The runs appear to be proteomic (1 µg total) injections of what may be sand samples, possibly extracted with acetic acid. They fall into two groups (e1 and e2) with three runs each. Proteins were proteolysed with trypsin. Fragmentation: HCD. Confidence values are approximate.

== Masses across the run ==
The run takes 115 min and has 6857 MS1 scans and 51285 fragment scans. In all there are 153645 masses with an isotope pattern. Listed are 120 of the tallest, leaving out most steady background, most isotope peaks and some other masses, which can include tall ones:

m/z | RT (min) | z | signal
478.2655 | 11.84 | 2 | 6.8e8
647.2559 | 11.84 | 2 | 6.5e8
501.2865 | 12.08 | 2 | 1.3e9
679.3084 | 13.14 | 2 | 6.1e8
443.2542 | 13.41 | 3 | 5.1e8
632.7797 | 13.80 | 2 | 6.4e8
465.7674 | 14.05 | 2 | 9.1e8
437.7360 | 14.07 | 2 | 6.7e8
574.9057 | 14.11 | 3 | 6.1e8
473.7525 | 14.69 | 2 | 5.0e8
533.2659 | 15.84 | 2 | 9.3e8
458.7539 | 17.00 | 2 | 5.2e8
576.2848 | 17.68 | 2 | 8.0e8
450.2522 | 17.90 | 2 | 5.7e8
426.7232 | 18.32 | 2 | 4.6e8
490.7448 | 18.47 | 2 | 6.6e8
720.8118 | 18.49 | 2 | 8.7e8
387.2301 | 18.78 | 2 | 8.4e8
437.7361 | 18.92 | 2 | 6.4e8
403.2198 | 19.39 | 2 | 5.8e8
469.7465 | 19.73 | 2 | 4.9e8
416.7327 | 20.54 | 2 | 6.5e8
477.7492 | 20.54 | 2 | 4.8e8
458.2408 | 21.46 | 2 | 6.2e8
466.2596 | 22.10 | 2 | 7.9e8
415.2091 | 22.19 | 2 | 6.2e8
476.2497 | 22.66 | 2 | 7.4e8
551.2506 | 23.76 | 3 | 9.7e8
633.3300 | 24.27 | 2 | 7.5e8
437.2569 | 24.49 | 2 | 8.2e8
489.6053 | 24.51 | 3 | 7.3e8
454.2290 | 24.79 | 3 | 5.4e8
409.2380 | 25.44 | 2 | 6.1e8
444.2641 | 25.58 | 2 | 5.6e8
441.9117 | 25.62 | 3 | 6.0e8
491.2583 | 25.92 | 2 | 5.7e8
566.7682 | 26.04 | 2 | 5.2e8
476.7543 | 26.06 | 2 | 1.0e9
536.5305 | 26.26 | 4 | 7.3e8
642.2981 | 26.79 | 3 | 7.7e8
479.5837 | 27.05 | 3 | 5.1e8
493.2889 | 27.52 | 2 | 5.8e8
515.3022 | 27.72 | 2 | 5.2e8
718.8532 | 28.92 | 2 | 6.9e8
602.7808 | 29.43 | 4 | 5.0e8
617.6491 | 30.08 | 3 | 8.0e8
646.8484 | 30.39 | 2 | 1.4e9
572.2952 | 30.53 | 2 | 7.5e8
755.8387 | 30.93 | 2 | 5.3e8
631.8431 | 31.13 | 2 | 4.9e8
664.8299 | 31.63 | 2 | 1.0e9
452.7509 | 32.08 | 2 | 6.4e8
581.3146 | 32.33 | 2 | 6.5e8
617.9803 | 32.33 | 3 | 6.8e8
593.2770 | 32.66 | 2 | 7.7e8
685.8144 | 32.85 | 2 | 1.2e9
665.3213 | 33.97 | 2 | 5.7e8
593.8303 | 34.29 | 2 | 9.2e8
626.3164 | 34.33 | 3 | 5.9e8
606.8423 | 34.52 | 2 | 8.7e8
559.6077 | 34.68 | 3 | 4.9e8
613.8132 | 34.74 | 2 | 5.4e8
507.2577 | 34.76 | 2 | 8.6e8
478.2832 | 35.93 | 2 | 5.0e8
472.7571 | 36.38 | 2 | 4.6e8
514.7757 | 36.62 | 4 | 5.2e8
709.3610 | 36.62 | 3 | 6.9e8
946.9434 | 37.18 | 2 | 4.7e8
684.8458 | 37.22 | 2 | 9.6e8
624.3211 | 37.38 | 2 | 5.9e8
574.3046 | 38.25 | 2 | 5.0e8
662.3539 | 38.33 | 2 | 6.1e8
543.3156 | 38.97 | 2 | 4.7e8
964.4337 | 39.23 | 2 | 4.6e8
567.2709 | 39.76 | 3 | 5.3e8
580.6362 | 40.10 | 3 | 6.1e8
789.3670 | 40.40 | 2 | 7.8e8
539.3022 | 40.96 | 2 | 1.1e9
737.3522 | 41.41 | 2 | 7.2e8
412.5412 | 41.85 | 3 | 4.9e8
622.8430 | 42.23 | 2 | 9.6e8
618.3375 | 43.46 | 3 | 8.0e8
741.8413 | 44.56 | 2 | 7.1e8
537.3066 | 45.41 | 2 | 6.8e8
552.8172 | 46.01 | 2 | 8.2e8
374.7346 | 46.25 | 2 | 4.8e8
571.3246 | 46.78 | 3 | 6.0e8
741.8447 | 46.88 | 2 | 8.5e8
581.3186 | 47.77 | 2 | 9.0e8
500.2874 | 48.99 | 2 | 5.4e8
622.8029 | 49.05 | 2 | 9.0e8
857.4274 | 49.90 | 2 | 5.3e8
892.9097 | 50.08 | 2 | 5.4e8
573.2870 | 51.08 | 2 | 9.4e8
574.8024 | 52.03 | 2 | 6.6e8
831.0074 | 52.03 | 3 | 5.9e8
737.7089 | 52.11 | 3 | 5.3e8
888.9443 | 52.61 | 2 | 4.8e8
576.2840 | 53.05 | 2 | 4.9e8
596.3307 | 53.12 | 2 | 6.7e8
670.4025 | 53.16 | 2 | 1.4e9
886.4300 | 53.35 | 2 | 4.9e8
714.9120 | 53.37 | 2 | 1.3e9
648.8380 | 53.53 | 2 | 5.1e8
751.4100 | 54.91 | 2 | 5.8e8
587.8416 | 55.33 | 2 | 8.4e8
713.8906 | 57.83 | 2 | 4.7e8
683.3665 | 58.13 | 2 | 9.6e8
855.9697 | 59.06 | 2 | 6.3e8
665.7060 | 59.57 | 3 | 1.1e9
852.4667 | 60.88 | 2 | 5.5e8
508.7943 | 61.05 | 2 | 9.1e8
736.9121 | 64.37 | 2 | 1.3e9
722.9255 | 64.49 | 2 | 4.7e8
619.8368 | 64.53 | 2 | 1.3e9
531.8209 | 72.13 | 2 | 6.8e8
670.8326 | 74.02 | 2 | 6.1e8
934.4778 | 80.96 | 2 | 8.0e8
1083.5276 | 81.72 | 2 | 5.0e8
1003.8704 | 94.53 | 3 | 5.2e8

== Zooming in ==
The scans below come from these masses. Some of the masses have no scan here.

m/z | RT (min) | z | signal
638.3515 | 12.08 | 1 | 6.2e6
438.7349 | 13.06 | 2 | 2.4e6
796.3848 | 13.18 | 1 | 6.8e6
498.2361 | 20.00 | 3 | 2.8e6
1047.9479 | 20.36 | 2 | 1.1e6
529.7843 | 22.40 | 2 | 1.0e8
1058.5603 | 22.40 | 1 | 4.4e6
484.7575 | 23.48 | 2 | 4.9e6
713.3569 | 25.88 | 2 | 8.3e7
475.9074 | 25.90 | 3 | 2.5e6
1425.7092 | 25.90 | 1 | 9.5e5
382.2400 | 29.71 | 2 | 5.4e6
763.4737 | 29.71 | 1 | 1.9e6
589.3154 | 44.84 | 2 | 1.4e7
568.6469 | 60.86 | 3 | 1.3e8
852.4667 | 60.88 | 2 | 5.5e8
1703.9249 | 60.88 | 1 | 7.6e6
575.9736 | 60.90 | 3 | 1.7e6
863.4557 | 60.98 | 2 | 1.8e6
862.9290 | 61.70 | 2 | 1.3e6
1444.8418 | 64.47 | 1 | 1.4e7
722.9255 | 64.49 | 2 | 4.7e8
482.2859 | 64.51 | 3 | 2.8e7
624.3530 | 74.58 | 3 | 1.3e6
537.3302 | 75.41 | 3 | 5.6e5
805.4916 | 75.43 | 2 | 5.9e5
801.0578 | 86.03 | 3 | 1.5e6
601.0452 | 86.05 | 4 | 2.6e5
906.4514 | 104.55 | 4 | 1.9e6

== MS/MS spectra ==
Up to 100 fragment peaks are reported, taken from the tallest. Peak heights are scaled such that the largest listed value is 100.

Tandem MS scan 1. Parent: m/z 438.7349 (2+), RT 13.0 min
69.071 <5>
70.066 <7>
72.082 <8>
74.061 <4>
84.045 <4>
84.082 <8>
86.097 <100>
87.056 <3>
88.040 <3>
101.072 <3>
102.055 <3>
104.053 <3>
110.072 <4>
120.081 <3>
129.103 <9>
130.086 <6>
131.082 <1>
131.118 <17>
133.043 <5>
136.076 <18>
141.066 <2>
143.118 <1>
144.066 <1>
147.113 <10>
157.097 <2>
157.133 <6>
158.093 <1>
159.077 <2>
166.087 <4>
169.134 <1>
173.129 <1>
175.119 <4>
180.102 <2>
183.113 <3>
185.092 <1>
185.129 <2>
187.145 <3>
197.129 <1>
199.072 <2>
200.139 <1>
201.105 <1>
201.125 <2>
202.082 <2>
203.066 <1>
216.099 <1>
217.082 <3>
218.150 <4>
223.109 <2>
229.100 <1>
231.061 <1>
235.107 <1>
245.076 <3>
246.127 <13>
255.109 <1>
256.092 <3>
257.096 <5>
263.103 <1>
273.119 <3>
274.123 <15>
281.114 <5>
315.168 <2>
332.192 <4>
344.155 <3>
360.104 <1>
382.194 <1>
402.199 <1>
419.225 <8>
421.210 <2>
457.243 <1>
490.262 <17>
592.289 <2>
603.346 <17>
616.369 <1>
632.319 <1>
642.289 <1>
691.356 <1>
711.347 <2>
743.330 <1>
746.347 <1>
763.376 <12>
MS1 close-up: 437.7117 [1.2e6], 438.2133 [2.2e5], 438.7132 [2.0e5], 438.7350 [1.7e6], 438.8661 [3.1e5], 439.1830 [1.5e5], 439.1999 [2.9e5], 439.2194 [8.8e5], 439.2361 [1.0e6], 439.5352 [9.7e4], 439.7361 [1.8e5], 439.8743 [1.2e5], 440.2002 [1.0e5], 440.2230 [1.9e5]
Candidate sequences:
  IC[Carbamidomethyl]IASNAK, probability 0.99
Peak annotations: 84.082 [imm. K-NH3] | 86.097 [imm. L/I] | 87.056 [imm. N] | 129.103 [y1-H2O] | 130.086 [y1-NH3] | 131.082 [internal AS-CO] | 133.043 [imm. C(cam)] | 141.066 [internal AS-H2O] | 147.113 [y1] | 157.133 [internal IA-CO] | 159.077 [internal AS] | 185.129 [internal IA] | 200.139 [y2-H2O] | 201.125 [y2-NH3] | 202.082 [internal SN] | 218.150 [y2] | 246.127 [a2] | 255.109 [internal ASN-H2O] | 273.119 [internal ASN] | 274.123 [b2] | 315.168 [y3-NH3] | 332.192 [y3] | 344.155 [internal ASNA] | 382.194 [y7²⁺] | 402.199 [y4-NH3] | 419.225 [y4] | 490.262 [y5] | 603.346 [y6] | 642.289 [b6-NH3] | 746.347 [y7-NH3] | 763.376 [y7]

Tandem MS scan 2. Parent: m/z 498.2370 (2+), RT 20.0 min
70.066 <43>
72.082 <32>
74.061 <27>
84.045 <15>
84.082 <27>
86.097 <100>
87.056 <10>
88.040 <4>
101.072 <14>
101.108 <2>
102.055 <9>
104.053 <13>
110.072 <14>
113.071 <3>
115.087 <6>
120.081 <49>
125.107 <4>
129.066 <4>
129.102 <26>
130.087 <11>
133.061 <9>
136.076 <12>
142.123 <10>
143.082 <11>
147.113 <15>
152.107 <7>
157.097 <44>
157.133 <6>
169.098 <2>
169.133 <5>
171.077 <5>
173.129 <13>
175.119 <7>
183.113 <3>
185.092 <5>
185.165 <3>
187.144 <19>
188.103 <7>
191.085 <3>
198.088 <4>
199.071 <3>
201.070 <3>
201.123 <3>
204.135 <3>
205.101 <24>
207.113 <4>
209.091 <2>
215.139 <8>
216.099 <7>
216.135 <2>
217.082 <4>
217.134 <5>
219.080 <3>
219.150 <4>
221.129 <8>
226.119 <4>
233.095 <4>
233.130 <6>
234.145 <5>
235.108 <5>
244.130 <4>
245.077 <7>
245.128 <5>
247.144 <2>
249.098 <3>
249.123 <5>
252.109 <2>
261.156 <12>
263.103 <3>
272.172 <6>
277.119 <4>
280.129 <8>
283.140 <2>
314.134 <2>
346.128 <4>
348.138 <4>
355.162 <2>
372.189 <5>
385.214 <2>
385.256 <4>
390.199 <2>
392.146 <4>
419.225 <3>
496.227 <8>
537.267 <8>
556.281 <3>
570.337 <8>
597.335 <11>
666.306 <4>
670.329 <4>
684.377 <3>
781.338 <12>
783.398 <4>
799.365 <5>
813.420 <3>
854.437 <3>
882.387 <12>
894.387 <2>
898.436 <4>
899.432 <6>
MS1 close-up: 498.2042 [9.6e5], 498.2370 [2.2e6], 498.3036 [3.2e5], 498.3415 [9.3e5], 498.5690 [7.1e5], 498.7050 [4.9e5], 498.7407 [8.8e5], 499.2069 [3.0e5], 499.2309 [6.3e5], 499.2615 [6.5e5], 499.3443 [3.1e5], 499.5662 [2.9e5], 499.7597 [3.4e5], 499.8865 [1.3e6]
Candidate sequences:
  LTDEFENK, probability 0.99
Peak annotations: 74.061 [imm. T] | 84.045 [imm. E-H2O] | 84.082 [imm. K-NH3] | 86.097 [imm. L/I] | 87.056 [imm. N] | 88.040 [imm. D] | 101.108 [imm. K] | 102.055 [imm. E] | 120.081 [imm. F] | 129.102 [y1-H2O] | 130.087 [y1-NH3] | 147.113 [y1] | 187.144 [a2] | 215.139 [b2] | 244.130 [y2-NH3] | 261.156 [y2] | 372.189 [y3-H2O] | 390.199 [y3] | 392.146 [internal DEF] | 537.267 [y4] | 666.306 [y5] | 781.338 [y6] | 882.387 [y7]
Looks chimeric with: TMNTFVENHTNGK/3 at m/z 498.23, with 204.135 [y2] | 233.095 [b2] | 419.225 [y4] | 556.281 [y5] | 670.329 [y6] | 799.365 [y7] | 898.436 [y8]

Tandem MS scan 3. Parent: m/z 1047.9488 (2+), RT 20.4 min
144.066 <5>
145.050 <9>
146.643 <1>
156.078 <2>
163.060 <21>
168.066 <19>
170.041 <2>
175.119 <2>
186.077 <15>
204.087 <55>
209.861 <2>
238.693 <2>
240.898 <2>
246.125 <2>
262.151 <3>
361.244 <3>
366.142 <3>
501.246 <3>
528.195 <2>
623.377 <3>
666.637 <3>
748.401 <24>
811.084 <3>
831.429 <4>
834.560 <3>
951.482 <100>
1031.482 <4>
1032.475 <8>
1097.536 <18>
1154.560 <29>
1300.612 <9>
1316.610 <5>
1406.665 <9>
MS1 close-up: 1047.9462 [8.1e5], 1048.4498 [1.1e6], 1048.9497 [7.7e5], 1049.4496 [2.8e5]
Candidate sequences: not identified

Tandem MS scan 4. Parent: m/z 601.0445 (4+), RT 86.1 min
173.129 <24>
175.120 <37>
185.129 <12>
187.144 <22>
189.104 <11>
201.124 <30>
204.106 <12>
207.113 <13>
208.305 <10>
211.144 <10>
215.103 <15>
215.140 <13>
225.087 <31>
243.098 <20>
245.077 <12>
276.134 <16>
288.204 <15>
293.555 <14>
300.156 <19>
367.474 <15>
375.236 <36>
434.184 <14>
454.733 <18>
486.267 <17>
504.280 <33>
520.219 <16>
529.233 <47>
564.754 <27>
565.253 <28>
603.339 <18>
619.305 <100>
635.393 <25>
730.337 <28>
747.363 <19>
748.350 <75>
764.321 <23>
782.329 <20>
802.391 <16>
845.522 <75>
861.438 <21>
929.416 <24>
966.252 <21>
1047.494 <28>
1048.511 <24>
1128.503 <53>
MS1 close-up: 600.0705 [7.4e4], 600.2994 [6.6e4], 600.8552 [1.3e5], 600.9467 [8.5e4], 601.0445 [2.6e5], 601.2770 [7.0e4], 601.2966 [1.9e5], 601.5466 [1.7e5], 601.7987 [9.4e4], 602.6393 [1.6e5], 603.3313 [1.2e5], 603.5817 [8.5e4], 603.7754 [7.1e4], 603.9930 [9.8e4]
Candidate sequences:
  LAEHDDTFQALLADIEDESLR, probability 0.99
Peak annotations: 173.129 [internal SL-CO] | 175.120 [y1] | 185.129 [b2] | 201.124 [internal SL] | 245.077 [internal ED] | 276.134 [internal FQ] | 288.204 [y2] | 300.156 [internal LAD] | 375.236 [y3] | 486.267 [y4-H2O] | 504.280 [y4] | 529.233 [b9²⁺] | 564.754 [b10²⁺] | 565.253 [b10²⁺ iso1] | 619.305 [y5] | 730.337 [y6-H2O] | 748.350 [y6] | 764.321 [b7-H2O] | 782.329 [b7] | 861.438 [y7] | 929.416 [b8] | 1047.494 [y9] | 1128.503 [b10]

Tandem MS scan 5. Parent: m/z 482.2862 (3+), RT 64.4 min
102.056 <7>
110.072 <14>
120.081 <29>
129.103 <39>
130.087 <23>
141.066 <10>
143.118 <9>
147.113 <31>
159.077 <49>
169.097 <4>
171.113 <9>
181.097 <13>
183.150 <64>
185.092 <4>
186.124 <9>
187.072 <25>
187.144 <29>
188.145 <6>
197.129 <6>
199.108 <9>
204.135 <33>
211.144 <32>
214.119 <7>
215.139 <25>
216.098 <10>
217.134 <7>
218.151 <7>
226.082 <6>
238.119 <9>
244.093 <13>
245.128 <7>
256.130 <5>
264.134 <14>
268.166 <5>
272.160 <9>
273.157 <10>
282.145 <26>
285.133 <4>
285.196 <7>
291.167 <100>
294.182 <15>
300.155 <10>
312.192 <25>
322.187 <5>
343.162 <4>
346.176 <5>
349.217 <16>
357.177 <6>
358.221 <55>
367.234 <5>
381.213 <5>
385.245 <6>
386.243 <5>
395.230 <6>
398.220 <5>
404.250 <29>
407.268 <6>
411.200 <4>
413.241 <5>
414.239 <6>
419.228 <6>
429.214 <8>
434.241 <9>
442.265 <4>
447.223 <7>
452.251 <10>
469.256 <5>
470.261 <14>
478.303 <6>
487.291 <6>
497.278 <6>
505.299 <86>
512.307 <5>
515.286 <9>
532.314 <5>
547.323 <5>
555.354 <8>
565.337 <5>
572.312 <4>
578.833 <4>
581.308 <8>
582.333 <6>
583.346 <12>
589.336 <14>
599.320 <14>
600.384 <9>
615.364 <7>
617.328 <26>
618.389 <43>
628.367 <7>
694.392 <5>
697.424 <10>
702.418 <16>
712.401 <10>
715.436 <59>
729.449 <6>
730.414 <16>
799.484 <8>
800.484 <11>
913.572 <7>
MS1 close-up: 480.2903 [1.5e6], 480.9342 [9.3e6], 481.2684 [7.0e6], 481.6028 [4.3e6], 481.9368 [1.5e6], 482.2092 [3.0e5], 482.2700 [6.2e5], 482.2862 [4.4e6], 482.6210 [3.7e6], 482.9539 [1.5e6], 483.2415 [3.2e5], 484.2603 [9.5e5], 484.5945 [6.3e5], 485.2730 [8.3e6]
Candidate sequences:
  FPTTLGLPLTISGK, probability 0.99
Peak annotations: 120.081 [imm. F] | 129.103 [y1-H2O] | 130.087 [y1-NH3] | 143.118 [internal LG-CO] | 147.113 [y1] | 171.113 [internal LG] | 181.097 [internal PT-H2O] | 183.150 [internal LP-CO] | 186.124 [y2-H2O] | 187.144 [internal TL-CO] | 197.129 [internal TL-H2O] | 199.108 [internal PT] | 204.135 [y2] | 211.144 [internal LP] | 215.139 [internal TL] | 217.134 [a2] | 245.128 [b2] | 268.166 [internal GLP] | 272.160 [internal TLG] | 273.157 [y3-H2O] | 282.145 [internal PTT-H2O] | 291.167 [y3] | 294.182 [internal PLT-H2O] | 300.155 [internal PTT] | 312.192 [internal PLT] | 346.176 [b3] | 349.217 [y7-H2O²⁺] | 358.221 [y7²⁺] | 385.245 [internal TLGL] | 386.243 [y4-H2O] | 404.250 [y4] | 413.241 [internal PTTL] | 419.228 [a4] | 429.214 [b4-H2O] | 447.223 [b4] | 470.261 [internal PTTLG] | 487.291 [y5-H2O] | 505.299 [y5] | 512.307 [internal PLTIS] | 583.346 [internal PTTLGL] | 589.336 [a6] | 599.320 [b6-H2O] | 617.328 [b6] | 618.389 [y6] | 697.424 [y7-H2O] | 702.418 [a7] | 712.401 [b7-H2O] | 715.436 [y7] | 730.414 [b7]

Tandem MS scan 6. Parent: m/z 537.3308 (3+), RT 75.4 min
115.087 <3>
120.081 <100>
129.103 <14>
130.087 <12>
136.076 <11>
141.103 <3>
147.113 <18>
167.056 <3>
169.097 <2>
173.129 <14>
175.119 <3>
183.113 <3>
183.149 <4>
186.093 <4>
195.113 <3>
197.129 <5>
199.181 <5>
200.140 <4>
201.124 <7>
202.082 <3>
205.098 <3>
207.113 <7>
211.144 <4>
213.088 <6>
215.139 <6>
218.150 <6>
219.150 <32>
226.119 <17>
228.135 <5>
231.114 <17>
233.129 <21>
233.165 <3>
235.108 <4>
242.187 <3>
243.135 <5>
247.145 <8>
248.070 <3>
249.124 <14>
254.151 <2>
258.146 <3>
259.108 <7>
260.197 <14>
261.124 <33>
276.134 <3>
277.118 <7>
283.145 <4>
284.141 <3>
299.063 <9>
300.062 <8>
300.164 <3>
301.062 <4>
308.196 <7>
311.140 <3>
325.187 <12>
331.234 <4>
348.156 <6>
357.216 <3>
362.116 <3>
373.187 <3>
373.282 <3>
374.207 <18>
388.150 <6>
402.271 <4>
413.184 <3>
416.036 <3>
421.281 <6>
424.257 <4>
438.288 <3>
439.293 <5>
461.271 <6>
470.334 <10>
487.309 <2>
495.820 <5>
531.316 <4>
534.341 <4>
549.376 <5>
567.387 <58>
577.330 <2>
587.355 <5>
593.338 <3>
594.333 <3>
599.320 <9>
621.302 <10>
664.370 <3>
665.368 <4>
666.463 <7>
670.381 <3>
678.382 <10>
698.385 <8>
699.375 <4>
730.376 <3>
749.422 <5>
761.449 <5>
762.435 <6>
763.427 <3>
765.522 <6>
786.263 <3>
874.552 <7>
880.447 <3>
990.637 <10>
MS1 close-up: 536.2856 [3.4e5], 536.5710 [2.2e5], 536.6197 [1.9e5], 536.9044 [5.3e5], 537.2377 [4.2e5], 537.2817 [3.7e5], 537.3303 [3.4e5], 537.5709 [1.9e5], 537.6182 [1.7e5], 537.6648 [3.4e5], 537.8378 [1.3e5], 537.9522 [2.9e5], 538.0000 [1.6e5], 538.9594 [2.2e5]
Candidate sequences:
  FVPYLPQVVPPILK, probability 0.99
Peak annotations: 120.081 [imm. F] | 129.103 [y1-H2O] | 130.087 [y1-NH3] | 136.076 [imm. Y] | 147.113 [y1] | 219.150 [a2] | 242.187 [y2-H2O] | 247.145 [b2] | 260.197 [y2] | 308.196 [internal PPI] | 325.187 [internal PQV] | 373.282 [y3] | 374.207 [internal PYL] | 421.281 [internal PPIL] | 424.257 [internal PQVV] | 470.334 [y4] | 487.309 [y9-NH3²⁺] | 495.820 [y9²⁺] | 567.387 [y5] | 599.320 [internal PYLPQ] | 698.385 [internal PYLPQV] | 765.522 [y7] | 990.637 [y9]

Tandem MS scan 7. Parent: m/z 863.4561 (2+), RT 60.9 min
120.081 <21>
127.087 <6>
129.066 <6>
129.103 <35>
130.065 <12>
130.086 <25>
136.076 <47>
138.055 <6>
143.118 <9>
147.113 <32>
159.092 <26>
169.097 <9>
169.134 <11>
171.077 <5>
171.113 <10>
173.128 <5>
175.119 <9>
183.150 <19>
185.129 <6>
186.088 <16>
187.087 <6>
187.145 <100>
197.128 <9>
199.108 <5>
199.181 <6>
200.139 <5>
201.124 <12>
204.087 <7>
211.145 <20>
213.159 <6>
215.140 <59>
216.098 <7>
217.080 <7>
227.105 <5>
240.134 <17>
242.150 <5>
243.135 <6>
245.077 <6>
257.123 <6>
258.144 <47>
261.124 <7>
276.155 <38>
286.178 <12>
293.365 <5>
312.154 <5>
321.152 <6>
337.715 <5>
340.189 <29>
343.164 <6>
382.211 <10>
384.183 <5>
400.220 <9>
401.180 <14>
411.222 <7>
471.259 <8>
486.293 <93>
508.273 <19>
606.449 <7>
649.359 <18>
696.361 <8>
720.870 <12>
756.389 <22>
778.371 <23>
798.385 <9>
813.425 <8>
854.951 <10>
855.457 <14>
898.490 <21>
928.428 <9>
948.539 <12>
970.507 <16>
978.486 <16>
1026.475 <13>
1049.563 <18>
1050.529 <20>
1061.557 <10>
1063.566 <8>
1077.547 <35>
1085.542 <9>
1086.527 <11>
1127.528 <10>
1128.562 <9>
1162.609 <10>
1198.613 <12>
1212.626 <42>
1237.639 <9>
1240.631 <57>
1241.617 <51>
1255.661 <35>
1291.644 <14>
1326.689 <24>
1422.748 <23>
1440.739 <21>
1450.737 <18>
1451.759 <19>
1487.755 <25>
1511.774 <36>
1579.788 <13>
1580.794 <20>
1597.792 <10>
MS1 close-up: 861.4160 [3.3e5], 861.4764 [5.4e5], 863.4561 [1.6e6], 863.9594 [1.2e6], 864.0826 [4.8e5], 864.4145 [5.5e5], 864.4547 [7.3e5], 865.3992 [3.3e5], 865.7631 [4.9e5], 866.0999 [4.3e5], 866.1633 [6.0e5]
Candidate sequences:
  TLANAGLDLSVYPLEK, carrying a sodium ion in place of a proton (+21.982 Da) at an undetermined site, probability 0.90
Peak annotations: 129.066 [internal AG] | 129.103 [y1-H2O] | 130.086 [y1-NH3] | 136.076 [imm. Y] | 143.118 [internal GL-CO] | 147.113 [y1] | 171.113 [internal GL] | 173.128 [internal LS-CO] | 183.150 [internal PL-CO] | 185.129 [internal LA] | 186.088 [internal AN] | 187.145 [a2] | 197.128 [b2-H2O] | 201.124 [internal LS] | 211.145 [internal PL] | 215.140 [b2] | 242.150 [internal AGL] | 243.135 [internal LE] | 257.123 [internal ANA] | 258.144 [y2-H2O] | 261.124 [internal YP] | 276.155 [y2] | 286.178 [b3] | 340.189 [internal PLE] | 382.211 [b4-H2O] | 400.220 [b4] | 471.259 [b5] | 486.293 [y4] | 649.359 [y5] | 720.870 [y13²⁺] | 756.389 [y14²⁺] | 778.371 [b8] | 854.951 [p-NH3²⁺] | 855.457 [p-NH3²⁺ iso1] | 948.539 [y8] | 978.486 [b10] | 1049.563 [a11] | 1077.547 [b11] | 1085.542 [y9] | 1198.613 [y10] | 1212.626 [a12] | 1237.639 [y11-H2O] | 1240.631 [b12] | 1255.661 [y11] | 1326.689 [y12] | 1422.748 [y13-H2O] | 1440.739 [y13] | 1450.737 [b14] | 1511.774 [y14] | 1579.788 [b15] | 1580.794 [b15 iso1]

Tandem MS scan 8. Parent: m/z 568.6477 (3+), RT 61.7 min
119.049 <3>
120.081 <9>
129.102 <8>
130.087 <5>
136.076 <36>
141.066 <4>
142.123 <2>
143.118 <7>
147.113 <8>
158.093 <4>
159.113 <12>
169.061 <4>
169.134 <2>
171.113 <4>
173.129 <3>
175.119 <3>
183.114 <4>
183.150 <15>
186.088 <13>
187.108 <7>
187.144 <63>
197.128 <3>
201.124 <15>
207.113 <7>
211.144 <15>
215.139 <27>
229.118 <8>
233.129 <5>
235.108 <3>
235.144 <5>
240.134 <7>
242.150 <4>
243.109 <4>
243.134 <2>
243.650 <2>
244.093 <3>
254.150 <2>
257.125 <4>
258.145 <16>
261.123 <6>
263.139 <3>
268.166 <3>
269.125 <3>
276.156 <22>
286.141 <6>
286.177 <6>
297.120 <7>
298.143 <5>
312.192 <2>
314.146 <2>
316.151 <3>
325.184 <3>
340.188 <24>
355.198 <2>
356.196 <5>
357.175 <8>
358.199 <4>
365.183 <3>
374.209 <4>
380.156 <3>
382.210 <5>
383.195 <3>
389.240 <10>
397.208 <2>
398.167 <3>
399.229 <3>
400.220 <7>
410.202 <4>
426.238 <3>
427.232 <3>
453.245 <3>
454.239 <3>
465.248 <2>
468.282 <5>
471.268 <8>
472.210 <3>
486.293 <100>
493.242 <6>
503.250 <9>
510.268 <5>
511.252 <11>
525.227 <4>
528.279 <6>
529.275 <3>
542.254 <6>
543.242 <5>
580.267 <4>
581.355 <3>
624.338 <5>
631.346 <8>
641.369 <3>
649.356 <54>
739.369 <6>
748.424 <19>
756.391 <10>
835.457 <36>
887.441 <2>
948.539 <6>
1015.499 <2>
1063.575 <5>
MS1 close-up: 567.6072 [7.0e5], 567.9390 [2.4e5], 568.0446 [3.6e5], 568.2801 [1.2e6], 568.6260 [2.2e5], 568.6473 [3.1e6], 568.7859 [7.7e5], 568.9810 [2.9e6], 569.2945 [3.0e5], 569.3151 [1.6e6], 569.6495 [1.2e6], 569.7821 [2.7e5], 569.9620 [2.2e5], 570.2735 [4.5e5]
Compared with scan 7, the neutral mass is about 21.98 Da lighter. Recurring here: scan 7's b2, b3, b4, y1, y2, y4, y5 and y8. Shifted by that mass: scan 7's b8 to 756.391, y9 to 1063.575.
Candidate sequences:
  TLANAGLDLSVYPLEK, probability 0.99
Peak annotations: 129.102 [y1-H2O] | 130.087 [y1-NH3] | 136.076 [imm. Y] | 143.118 [internal GL-CO] | 147.113 [y1] | 158.093 [internal AN-CO] | 159.113 [internal SV-CO] | 171.113 [internal GL] | 173.129 [internal LS-CO] | 183.114 [internal LS-H2O] | 183.150 [internal PL-CO] | 186.088 [internal AN] | 187.108 [internal SV] | 187.144 [a2] | 197.128 [b2-H2O] | 201.124 [internal LS] | 211.144 [internal PL] | 215.139 [b2] | 229.118 [internal LD] | 233.129 [internal YP-CO] | 235.144 [internal VY-CO] | 242.150 [internal AGL] | 243.109 [internal NAG] | 243.134 [internal LE] | 243.650 [y4²⁺] | 257.125 [internal ANA] | 258.145 [y2-H2O] | 261.123 [internal YP] | 263.139 [internal VY] | 268.166 [b3-H2O] | 276.156 [y2] | 286.141 [internal GLD] | 286.177 [b3] | 314.146 [internal ANAG] | 316.151 [internal DLS] | 325.184 [y5²⁺] | 340.188 [internal PLE] | 356.196 [internal NAGL] | 357.175 [internal AGLD] | 374.209 [internal YPL] | 382.210 [b4-H2O] | 383.195 [b4-NH3] | 389.240 [y3] | 400.220 [b4] | 453.245 [b5-H2O] | 468.282 [y4-H2O] | 486.293 [y4] | 503.250 [internal YPLE] | 510.268 [b6-H2O] | 511.252 [b6-NH3] | 528.279 [b6] | 624.338 [b7-NH3] | 631.346 [y5-H2O] | 641.369 [b7] | 649.356 [y5] | 739.369 [b8-NH3] | 748.424 [y6] | 756.391 [b8] | 835.457 [y7] | 948.539 [y8] | 1063.575 [y9]

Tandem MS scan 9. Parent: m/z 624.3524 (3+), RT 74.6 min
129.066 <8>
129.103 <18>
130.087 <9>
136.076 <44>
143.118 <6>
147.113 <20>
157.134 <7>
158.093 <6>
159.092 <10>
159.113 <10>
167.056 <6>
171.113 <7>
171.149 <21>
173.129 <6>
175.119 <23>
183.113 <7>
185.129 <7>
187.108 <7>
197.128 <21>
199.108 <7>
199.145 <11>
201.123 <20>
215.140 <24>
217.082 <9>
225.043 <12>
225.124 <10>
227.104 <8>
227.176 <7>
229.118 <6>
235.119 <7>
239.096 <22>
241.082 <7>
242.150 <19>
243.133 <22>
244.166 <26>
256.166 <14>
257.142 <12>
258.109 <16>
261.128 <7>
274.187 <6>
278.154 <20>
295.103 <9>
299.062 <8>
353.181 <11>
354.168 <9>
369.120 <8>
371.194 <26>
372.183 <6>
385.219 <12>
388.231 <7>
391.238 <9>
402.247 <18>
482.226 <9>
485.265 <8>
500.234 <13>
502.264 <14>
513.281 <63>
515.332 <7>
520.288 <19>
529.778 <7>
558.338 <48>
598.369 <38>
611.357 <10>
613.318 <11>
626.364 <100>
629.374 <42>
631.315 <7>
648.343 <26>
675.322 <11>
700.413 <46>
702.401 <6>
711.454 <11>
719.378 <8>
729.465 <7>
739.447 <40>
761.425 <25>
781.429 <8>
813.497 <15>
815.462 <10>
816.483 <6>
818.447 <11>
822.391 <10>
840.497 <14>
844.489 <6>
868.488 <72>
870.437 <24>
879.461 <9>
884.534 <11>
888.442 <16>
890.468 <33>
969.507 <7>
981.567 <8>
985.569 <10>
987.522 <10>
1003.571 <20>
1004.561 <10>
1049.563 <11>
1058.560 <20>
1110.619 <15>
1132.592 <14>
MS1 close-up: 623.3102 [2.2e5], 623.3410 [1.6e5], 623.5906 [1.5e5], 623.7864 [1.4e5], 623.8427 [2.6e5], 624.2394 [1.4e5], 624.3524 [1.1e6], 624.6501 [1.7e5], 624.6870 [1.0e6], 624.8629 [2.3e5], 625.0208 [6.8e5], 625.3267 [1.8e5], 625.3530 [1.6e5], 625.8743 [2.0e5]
Candidate sequences:
  REVQLLELEIQEIMK, probability 0.99
Peak annotations: 129.103 [y1-H2O] | 130.087 [y1-NH3] | 147.113 [y1] | 257.142 [b4²⁺] | 261.128 [y2-NH3] | 278.154 [y2] | 353.181 [internal EIQ-H2O] | 371.194 [internal EIQ] | 385.219 [b3] | 391.238 [y3] | 485.265 [internal LELE] | 500.234 [internal EIQE] | 502.264 [y4-H2O] | 513.281 [b4] | 520.288 [y4] | 598.369 [a5] | 626.364 [b5] | 631.315 [y5-NH3] | 648.343 [y5] | 711.454 [a6] | 739.447 [b6] | 761.425 [y6] | 840.497 [a7] | 868.488 [b7] | 890.468 [y7] | 981.567 [b8] | 1110.619 [b9] | 1132.592 [y9]

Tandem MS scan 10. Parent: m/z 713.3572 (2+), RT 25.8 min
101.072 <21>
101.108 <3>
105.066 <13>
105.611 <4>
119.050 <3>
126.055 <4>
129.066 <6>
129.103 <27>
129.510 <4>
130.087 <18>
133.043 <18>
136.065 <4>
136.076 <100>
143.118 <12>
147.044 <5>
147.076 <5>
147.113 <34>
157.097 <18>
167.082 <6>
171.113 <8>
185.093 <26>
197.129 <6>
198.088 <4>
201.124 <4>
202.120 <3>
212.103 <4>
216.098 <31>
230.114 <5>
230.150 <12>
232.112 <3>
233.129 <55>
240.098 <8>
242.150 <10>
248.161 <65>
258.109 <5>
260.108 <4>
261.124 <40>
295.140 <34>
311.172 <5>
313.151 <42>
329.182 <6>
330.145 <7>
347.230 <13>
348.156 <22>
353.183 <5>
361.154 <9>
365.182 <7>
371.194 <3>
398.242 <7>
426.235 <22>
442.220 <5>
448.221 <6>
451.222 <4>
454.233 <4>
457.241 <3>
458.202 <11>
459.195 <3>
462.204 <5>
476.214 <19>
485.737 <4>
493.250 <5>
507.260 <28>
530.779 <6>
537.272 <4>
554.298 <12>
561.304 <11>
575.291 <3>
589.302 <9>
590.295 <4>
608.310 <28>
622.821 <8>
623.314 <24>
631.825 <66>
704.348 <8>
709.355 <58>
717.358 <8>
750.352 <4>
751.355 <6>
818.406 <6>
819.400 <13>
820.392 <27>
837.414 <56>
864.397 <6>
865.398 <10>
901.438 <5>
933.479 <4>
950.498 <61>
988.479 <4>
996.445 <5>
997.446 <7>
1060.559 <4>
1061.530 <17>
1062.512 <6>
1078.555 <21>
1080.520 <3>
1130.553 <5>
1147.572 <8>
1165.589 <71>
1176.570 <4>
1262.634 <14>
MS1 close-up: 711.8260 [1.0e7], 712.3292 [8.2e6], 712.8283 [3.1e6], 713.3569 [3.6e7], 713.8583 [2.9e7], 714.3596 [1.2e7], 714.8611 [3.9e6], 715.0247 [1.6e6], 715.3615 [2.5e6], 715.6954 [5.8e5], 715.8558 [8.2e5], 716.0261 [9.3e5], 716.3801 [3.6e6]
Candidate sequences:
  YPSQLQTTC[Carbamidomethyl]VTK, probability 0.99
Peak annotations: 101.072 [imm. Q] | 101.108 [imm. K] | 129.103 [y1-H2O] | 130.087 [y1-NH3] | 133.043 [imm. C(cam)] | 136.076 [imm. Y] | 147.113 [y1] | 157.097 [internal PS-CO] | 167.082 [internal PS-H2O] | 185.093 [internal PS] | 198.088 [internal SQ-H2O] | 201.124 [internal VT] | 202.120 [internal QT-CO] | 212.103 [internal QT-H2O] | 216.098 [internal SQ] | 230.114 [internal QT] | 230.150 [y2-H2O] | 232.112 [internal C[Carbamidomethyl]V-CO] | 233.129 [a2] | 242.150 [internal QL] | 248.161 [y2] | 260.108 [internal C[Carbamidomethyl]V] | 261.124 [b2] | 295.140 [internal PSQ-H2O] | 311.172 [internal SQL-H2O] | 313.151 [internal PSQ] | 329.182 [internal SQL] | 330.145 [b3-H2O] | 347.230 [y3] | 348.156 [b3] | 361.154 [internal TC[Carbamidomethyl]V] | 426.235 [internal PSQL] | 448.221 [a4] | 457.241 [internal SQLQ] | 458.202 [b4-H2O] | 462.204 [internal TTC[Carbamidomethyl]V] | 476.214 [b4] | 507.260 [y4] | 530.779 [y9-H2O²⁺] | 554.298 [internal PSQLQ] | 561.304 [a5] | 589.302 [b5] | 590.295 [y5-H2O] | 608.310 [y5] | 622.821 [y11-H2O²⁺] | 623.314 [y11-NH3²⁺] | 631.825 [y11²⁺] | 704.348 [p-H2O²⁺] | 709.355 [y6] | 717.358 [b6] | 818.406 [b7] | 819.400 [y7-H2O] | 820.392 [y7-NH3] | 837.414 [y7] | 901.438 [b8-H2O] | 933.479 [y8-NH3] | 950.498 [y8] | 1061.530 [y9-NH3] | 1078.555 [y9] | 1147.572 [y10-H2O] | 1165.589 [y10] | 1262.634 [y11]

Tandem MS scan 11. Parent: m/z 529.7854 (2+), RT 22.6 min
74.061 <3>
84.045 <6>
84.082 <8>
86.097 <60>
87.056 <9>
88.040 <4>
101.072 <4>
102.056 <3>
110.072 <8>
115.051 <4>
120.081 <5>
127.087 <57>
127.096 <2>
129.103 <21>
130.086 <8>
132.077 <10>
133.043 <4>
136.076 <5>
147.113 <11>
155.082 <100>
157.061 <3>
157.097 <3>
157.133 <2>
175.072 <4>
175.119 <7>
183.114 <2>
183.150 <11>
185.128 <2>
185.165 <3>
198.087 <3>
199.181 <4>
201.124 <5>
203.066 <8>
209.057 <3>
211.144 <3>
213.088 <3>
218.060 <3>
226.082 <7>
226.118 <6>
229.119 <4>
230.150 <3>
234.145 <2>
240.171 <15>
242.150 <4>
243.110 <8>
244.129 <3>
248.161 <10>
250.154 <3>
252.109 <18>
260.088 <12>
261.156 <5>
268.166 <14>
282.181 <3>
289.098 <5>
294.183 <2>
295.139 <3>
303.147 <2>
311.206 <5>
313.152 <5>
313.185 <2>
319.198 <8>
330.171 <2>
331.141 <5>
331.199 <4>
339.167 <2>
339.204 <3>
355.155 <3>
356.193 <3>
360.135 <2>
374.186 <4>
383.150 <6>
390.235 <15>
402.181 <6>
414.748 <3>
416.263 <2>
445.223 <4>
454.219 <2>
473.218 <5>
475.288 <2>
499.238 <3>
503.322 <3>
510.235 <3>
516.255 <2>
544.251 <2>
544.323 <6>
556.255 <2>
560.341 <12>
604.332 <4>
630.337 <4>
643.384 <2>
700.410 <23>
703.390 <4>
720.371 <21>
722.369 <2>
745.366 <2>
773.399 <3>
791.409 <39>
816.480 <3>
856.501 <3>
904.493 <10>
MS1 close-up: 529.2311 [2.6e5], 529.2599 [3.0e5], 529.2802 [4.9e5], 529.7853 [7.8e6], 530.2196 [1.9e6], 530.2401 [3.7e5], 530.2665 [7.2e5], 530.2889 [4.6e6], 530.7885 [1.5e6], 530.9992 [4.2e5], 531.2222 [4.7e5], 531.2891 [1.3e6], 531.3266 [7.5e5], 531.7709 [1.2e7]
Candidate sequences:
  GPIAC[Carbamidomethyl]GIAATK, probability 0.90
Peak annotations: 74.061 [imm. T] | 84.082 [imm. K-NH3] | 86.097 [imm. L/I] | 127.087 [a2] | 129.103 [y1-H2O] | 130.086 [y1-NH3] | 133.043 [imm. C(cam)] | 147.113 [y1] | 155.082 [b2] | 157.133 [internal IA-CO] | 183.150 [internal PI-CO] | 185.128 [internal IA] | 211.144 [internal PI] | 218.060 [internal C[Carbamidomethyl]G] | 226.118 [internal AAT-H2O] | 230.150 [y2-H2O] | 240.171 [a3] | 242.150 [internal GIA] | 244.129 [internal AAT] | 248.161 [y2] | 250.154 [b3-H2O] | 268.166 [b3] | 282.181 [internal PIA] | 289.098 [internal AC[Carbamidomethyl]G] | 311.206 [a4] | 313.185 [internal GIAA] | 319.198 [y3] | 339.204 [b4] | 390.235 [y4] | 402.181 [internal IAC[Carbamidomethyl]G] | 499.238 [b5] | 503.322 [y5] | 556.255 [b6] | 560.341 [y6] | 720.371 [y7] | 722.369 [b8-H2O] | 773.399 [y8-H2O] | 791.409 [y8] | 904.493 [y9]
Looks chimeric with: SDGVGVQLQR/2 at m/z 529.78, with 175.119 [y1] | 203.066 [b2] | 260.088 [b3] | 416.263 [y3] | 544.323 [y4] | 700.410 [y6] | 856.501 [y8]

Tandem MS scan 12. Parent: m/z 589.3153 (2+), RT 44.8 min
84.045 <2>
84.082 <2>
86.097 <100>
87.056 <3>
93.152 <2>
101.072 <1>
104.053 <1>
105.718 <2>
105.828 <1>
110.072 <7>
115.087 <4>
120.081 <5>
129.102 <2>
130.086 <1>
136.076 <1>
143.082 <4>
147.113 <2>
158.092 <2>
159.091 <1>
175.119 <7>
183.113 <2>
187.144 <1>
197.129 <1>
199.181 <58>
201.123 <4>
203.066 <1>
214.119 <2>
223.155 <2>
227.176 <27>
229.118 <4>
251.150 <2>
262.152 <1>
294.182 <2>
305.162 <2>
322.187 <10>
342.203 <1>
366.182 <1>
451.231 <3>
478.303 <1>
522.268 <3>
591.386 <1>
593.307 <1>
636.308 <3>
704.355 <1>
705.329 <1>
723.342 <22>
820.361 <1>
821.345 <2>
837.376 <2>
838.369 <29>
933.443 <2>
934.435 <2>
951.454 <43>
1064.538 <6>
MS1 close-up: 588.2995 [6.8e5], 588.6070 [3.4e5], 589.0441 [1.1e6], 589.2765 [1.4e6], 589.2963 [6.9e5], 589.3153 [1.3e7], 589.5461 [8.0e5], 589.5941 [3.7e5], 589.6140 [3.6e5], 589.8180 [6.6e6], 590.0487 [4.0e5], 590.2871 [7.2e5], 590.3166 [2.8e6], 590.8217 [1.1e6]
Candidate sequences:
  LLLDSNAEFR, probability 0.99
Peak annotations: 84.045 [imm. E-H2O] | 86.097 [imm. L/I] | 87.056 [imm. N] | 120.081 [imm. F] | 158.092 [y1-NH3] | 175.119 [y1] | 199.181 [a2] | 201.123 [internal LD-CO] | 203.066 [internal DS] | 227.176 [b2] | 229.118 [internal LD] | 305.162 [y2-NH3] | 322.187 [y2] | 342.203 [internal LLD] | 451.231 [y3] | 522.268 [y4] | 636.308 [y5] | 705.329 [y6-H2O] | 723.342 [y6] | 820.361 [y7-H2O] | 821.345 [y7-NH3] | 838.369 [y7] | 933.443 [y8-H2O] | 934.435 [y8-NH3] | 951.454 [y8] | 1064.538 [y9]

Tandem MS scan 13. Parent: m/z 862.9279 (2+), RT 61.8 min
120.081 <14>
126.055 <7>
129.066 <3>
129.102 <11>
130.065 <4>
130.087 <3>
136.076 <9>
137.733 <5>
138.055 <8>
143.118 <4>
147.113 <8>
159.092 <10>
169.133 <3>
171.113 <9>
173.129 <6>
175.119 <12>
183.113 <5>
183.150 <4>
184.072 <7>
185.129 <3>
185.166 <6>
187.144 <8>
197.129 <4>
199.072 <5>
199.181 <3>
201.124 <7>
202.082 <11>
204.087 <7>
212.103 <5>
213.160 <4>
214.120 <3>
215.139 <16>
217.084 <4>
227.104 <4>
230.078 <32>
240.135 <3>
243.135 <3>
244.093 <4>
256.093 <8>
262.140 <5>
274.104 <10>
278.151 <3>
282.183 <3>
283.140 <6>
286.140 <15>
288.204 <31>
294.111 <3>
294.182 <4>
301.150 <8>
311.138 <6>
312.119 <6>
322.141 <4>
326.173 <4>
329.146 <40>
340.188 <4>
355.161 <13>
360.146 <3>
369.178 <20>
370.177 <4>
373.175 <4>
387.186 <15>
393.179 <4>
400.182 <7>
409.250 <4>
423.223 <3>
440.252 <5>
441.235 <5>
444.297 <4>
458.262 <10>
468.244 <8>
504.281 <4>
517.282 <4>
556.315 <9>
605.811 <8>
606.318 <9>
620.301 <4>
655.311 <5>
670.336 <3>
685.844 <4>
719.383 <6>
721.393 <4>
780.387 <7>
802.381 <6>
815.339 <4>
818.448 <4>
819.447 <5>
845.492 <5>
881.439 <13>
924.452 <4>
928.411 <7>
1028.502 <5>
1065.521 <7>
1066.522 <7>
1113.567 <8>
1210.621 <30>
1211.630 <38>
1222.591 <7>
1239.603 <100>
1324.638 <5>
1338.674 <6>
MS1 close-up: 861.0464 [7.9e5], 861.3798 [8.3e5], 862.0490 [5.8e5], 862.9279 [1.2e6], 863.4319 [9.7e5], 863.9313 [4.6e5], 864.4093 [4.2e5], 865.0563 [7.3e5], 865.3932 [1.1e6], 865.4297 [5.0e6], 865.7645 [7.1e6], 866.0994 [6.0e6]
Candidate sequences:
  LGDTVPNFTFETDLR, probability 0.99
Peak annotations: 120.081 [imm. F] | 143.118 [a2] | 171.113 [b2] | 175.119 [y1] | 256.093 [internal GDT-H2O] | 274.104 [internal GDT] | 286.140 [b3] | 288.204 [y2] | 369.178 [b4-H2O] | 373.175 [internal GDTV] | 387.186 [b4] | 468.244 [b5-H2O] | 504.281 [y4] | 620.301 [y10²⁺] | 780.387 [y6] | 881.439 [y7] | 1028.502 [y8] | 1239.603 [y10] | 1338.674 [y11]

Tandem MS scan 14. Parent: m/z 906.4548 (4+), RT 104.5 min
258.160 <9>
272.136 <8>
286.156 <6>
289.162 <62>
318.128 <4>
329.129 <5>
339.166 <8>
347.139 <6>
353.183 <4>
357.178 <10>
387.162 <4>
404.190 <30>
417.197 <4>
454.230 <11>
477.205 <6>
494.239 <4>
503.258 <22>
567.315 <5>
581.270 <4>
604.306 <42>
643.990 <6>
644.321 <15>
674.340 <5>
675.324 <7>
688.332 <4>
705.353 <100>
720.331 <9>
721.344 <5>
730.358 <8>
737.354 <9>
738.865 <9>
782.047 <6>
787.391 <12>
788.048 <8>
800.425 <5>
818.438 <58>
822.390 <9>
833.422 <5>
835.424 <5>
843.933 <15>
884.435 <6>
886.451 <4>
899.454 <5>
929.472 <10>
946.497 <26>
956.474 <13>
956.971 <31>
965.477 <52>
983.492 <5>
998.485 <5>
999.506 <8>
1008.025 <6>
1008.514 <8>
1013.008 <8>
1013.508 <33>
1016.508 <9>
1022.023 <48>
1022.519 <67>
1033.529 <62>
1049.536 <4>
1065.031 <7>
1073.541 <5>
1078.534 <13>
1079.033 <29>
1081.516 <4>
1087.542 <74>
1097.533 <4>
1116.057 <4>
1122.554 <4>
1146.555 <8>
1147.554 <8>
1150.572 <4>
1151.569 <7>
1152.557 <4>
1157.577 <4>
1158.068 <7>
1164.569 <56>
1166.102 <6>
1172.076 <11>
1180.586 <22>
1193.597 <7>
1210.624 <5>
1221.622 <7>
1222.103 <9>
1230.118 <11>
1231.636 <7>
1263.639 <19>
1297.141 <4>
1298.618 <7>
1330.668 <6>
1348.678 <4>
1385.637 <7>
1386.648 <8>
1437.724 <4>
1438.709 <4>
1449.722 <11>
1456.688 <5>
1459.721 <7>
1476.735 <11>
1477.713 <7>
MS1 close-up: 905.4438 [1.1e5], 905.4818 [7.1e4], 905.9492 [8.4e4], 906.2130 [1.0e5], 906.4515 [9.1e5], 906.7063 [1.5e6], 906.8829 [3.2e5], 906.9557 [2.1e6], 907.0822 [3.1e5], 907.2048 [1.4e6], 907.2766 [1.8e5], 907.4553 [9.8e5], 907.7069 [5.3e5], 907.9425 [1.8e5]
Candidate sequences:
  QDLHSGVFGGVIHEPLQDLMWVMSQLTTVDNR, probability 0.99
Peak annotations: 258.160 [internal WV-CO] | 272.136 [y2-NH3] | 286.156 [internal WV] | 289.162 [y2] | 318.128 [internal MW] | 329.129 [internal MSQ-H2O] | 339.166 [b3-H2O] | 347.139 [internal MSQ] | 353.183 [y6²⁺] | 357.178 [b3] | 387.162 [y3-NH3] | 404.190 [y3] | 417.197 [internal MWV] | 454.230 [internal PLQD] | 477.205 [b4-NH3] | 494.239 [b4] | 503.258 [y4] | 567.315 [internal PLQDL] | 581.270 [b5] | 604.306 [y5] | 643.990 [b18³⁺] | 674.340 [b13²⁺] | 688.332 [y6-NH3] | 705.353 [y6] | 720.331 [b7-NH3] | 730.358 [b14-NH3²⁺] | 737.354 [b7] | 738.865 [b14²⁺] | 787.391 [b15²⁺] | 800.425 [y7-H2O] | 818.438 [y7] | 835.424 [b16-NH3²⁺] | 843.933 [b16²⁺] | 884.435 [b8] | 899.454 [b17-NH3²⁺] | 929.472 [y8-NH3] | 946.497 [y8] | 956.474 [b18-H2O²⁺] | 956.971 [b18-NH3²⁺] | 965.477 [b18²⁺] | 1013.008 [b19-H2O²⁺] | 1013.508 [b19-NH3²⁺] | 1016.508 [y9-NH3] | 1022.023 [b19²⁺] | 1022.519 [b19²⁺ iso1] | 1033.529 [y9] | 1065.031 [y18-H2O²⁺] | 1078.534 [b20-H2O²⁺] | 1079.033 [b20-NH3²⁺] | 1087.542 [b20²⁺] | 1097.533 [b11] | 1146.555 [y10-H2O] | 1147.554 [y10-NH3] | 1164.569 [y10] | 1172.076 [b21-NH3²⁺] | 1180.586 [b21²⁺] | 1193.597 [b12-NH3] | 1210.624 [b12] | 1230.118 [b22²⁺] | 1263.639 [y11] | 1330.668 [b13-NH3] | 1449.722 [y12] | 1459.721 [b26²⁺] | 1476.735 [b14]

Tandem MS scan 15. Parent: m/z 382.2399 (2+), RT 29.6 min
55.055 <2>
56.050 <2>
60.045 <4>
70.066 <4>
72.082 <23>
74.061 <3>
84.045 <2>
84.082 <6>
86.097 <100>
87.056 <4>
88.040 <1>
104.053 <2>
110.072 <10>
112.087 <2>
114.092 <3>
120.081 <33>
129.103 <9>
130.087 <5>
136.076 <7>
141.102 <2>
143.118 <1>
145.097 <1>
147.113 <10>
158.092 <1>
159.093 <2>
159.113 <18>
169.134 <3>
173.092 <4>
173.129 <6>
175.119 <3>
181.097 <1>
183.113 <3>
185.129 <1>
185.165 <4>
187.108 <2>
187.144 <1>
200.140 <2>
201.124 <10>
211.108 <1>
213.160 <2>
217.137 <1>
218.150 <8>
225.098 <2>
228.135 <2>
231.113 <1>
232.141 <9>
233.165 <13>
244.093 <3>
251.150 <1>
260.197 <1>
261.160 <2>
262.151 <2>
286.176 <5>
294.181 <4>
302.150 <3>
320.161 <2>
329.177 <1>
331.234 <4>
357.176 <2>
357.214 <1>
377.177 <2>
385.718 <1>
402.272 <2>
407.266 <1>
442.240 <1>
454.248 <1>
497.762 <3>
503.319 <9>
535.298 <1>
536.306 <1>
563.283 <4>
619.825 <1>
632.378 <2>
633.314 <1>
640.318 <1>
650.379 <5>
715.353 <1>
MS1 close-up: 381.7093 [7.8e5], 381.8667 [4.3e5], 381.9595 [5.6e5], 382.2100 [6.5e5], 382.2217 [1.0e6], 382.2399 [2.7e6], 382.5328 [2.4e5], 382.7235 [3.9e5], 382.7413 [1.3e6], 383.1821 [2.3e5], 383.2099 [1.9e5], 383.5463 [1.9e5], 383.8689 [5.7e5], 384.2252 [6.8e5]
Candidate sequences:
  LFTALAK, probability 0.99
Peak annotations: 74.061 [imm. T] | 84.082 [imm. K-NH3] | 86.097 [imm. L/I] | 120.081 [imm. F] | 129.103 [y1-H2O] | 130.087 [y1-NH3] | 145.097 [internal TA-CO] | 147.113 [y1] | 173.092 [internal TA] | 185.129 [internal AL] | 200.140 [y2-H2O] | 201.124 [y2-NH3] | 218.150 [y2] | 233.165 [a2] | 261.160 [b2] | 286.176 [internal TAL] | 302.150 [internal FTA-H2O] | 320.161 [internal FTA] | 331.234 [y3] | 357.214 [internal TALA] | 402.272 [y4] | 503.319 [y5] | 632.378 [y6-H2O]

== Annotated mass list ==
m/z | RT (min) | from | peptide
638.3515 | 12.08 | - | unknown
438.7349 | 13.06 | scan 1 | IC[Carbamidomethyl]IASNAK
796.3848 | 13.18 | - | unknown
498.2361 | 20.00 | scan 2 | LTDEFENK
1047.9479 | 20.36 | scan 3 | unknown
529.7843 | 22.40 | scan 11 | GPIAC[Carbamidomethyl]GIAATK
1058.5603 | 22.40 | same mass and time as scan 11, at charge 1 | GPIAC[Carbamidomethyl]GIAATK
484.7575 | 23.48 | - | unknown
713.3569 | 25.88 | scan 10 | YPSQLQTTC[Carbamidomethyl]VTK
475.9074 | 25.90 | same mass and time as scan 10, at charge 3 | YPSQLQTTC[Carbamidomethyl]VTK
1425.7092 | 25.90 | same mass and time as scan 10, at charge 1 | YPSQLQTTC[Carbamidomethyl]VTK
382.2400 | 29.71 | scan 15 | LFTALAK
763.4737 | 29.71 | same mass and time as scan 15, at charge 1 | LFTALAK
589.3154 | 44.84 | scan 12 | LLLDSNAEFR
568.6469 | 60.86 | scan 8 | TLANAGLDLSVYPLEK
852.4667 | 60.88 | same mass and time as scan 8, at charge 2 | TLANAGLDLSVYPLEK
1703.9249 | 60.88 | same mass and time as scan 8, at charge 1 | TLANAGLDLSVYPLEK
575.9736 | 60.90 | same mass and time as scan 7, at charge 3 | TLANAGLDLSVYPLEK with a sodium ion in place of a proton (+21.982 Da); the site is not settled
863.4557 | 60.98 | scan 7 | TLANAGLDLSVYPLEK plus a sodium ion in place of a proton (+21.982 Da), site not determined
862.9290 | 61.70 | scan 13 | LGDTVPNFTFETDLR
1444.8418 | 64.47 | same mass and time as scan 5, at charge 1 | FPTTLGLPLTISGK
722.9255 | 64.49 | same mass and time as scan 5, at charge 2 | FPTTLGLPLTISGK
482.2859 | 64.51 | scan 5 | FPTTLGLPLTISGK
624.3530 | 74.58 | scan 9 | REVQLLELEIQEIMK
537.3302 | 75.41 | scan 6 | FVPYLPQVVPPILK
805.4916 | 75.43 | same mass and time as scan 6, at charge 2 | FVPYLPQVVPPILK
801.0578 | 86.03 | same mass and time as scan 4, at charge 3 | LAEHDDTFQALLADIEDESLR
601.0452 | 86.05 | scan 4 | LAEHDDTFQALLADIEDESLR
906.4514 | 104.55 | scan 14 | QDLHSGVFGGVIHEPLQDLMWVMSQLTTVDNR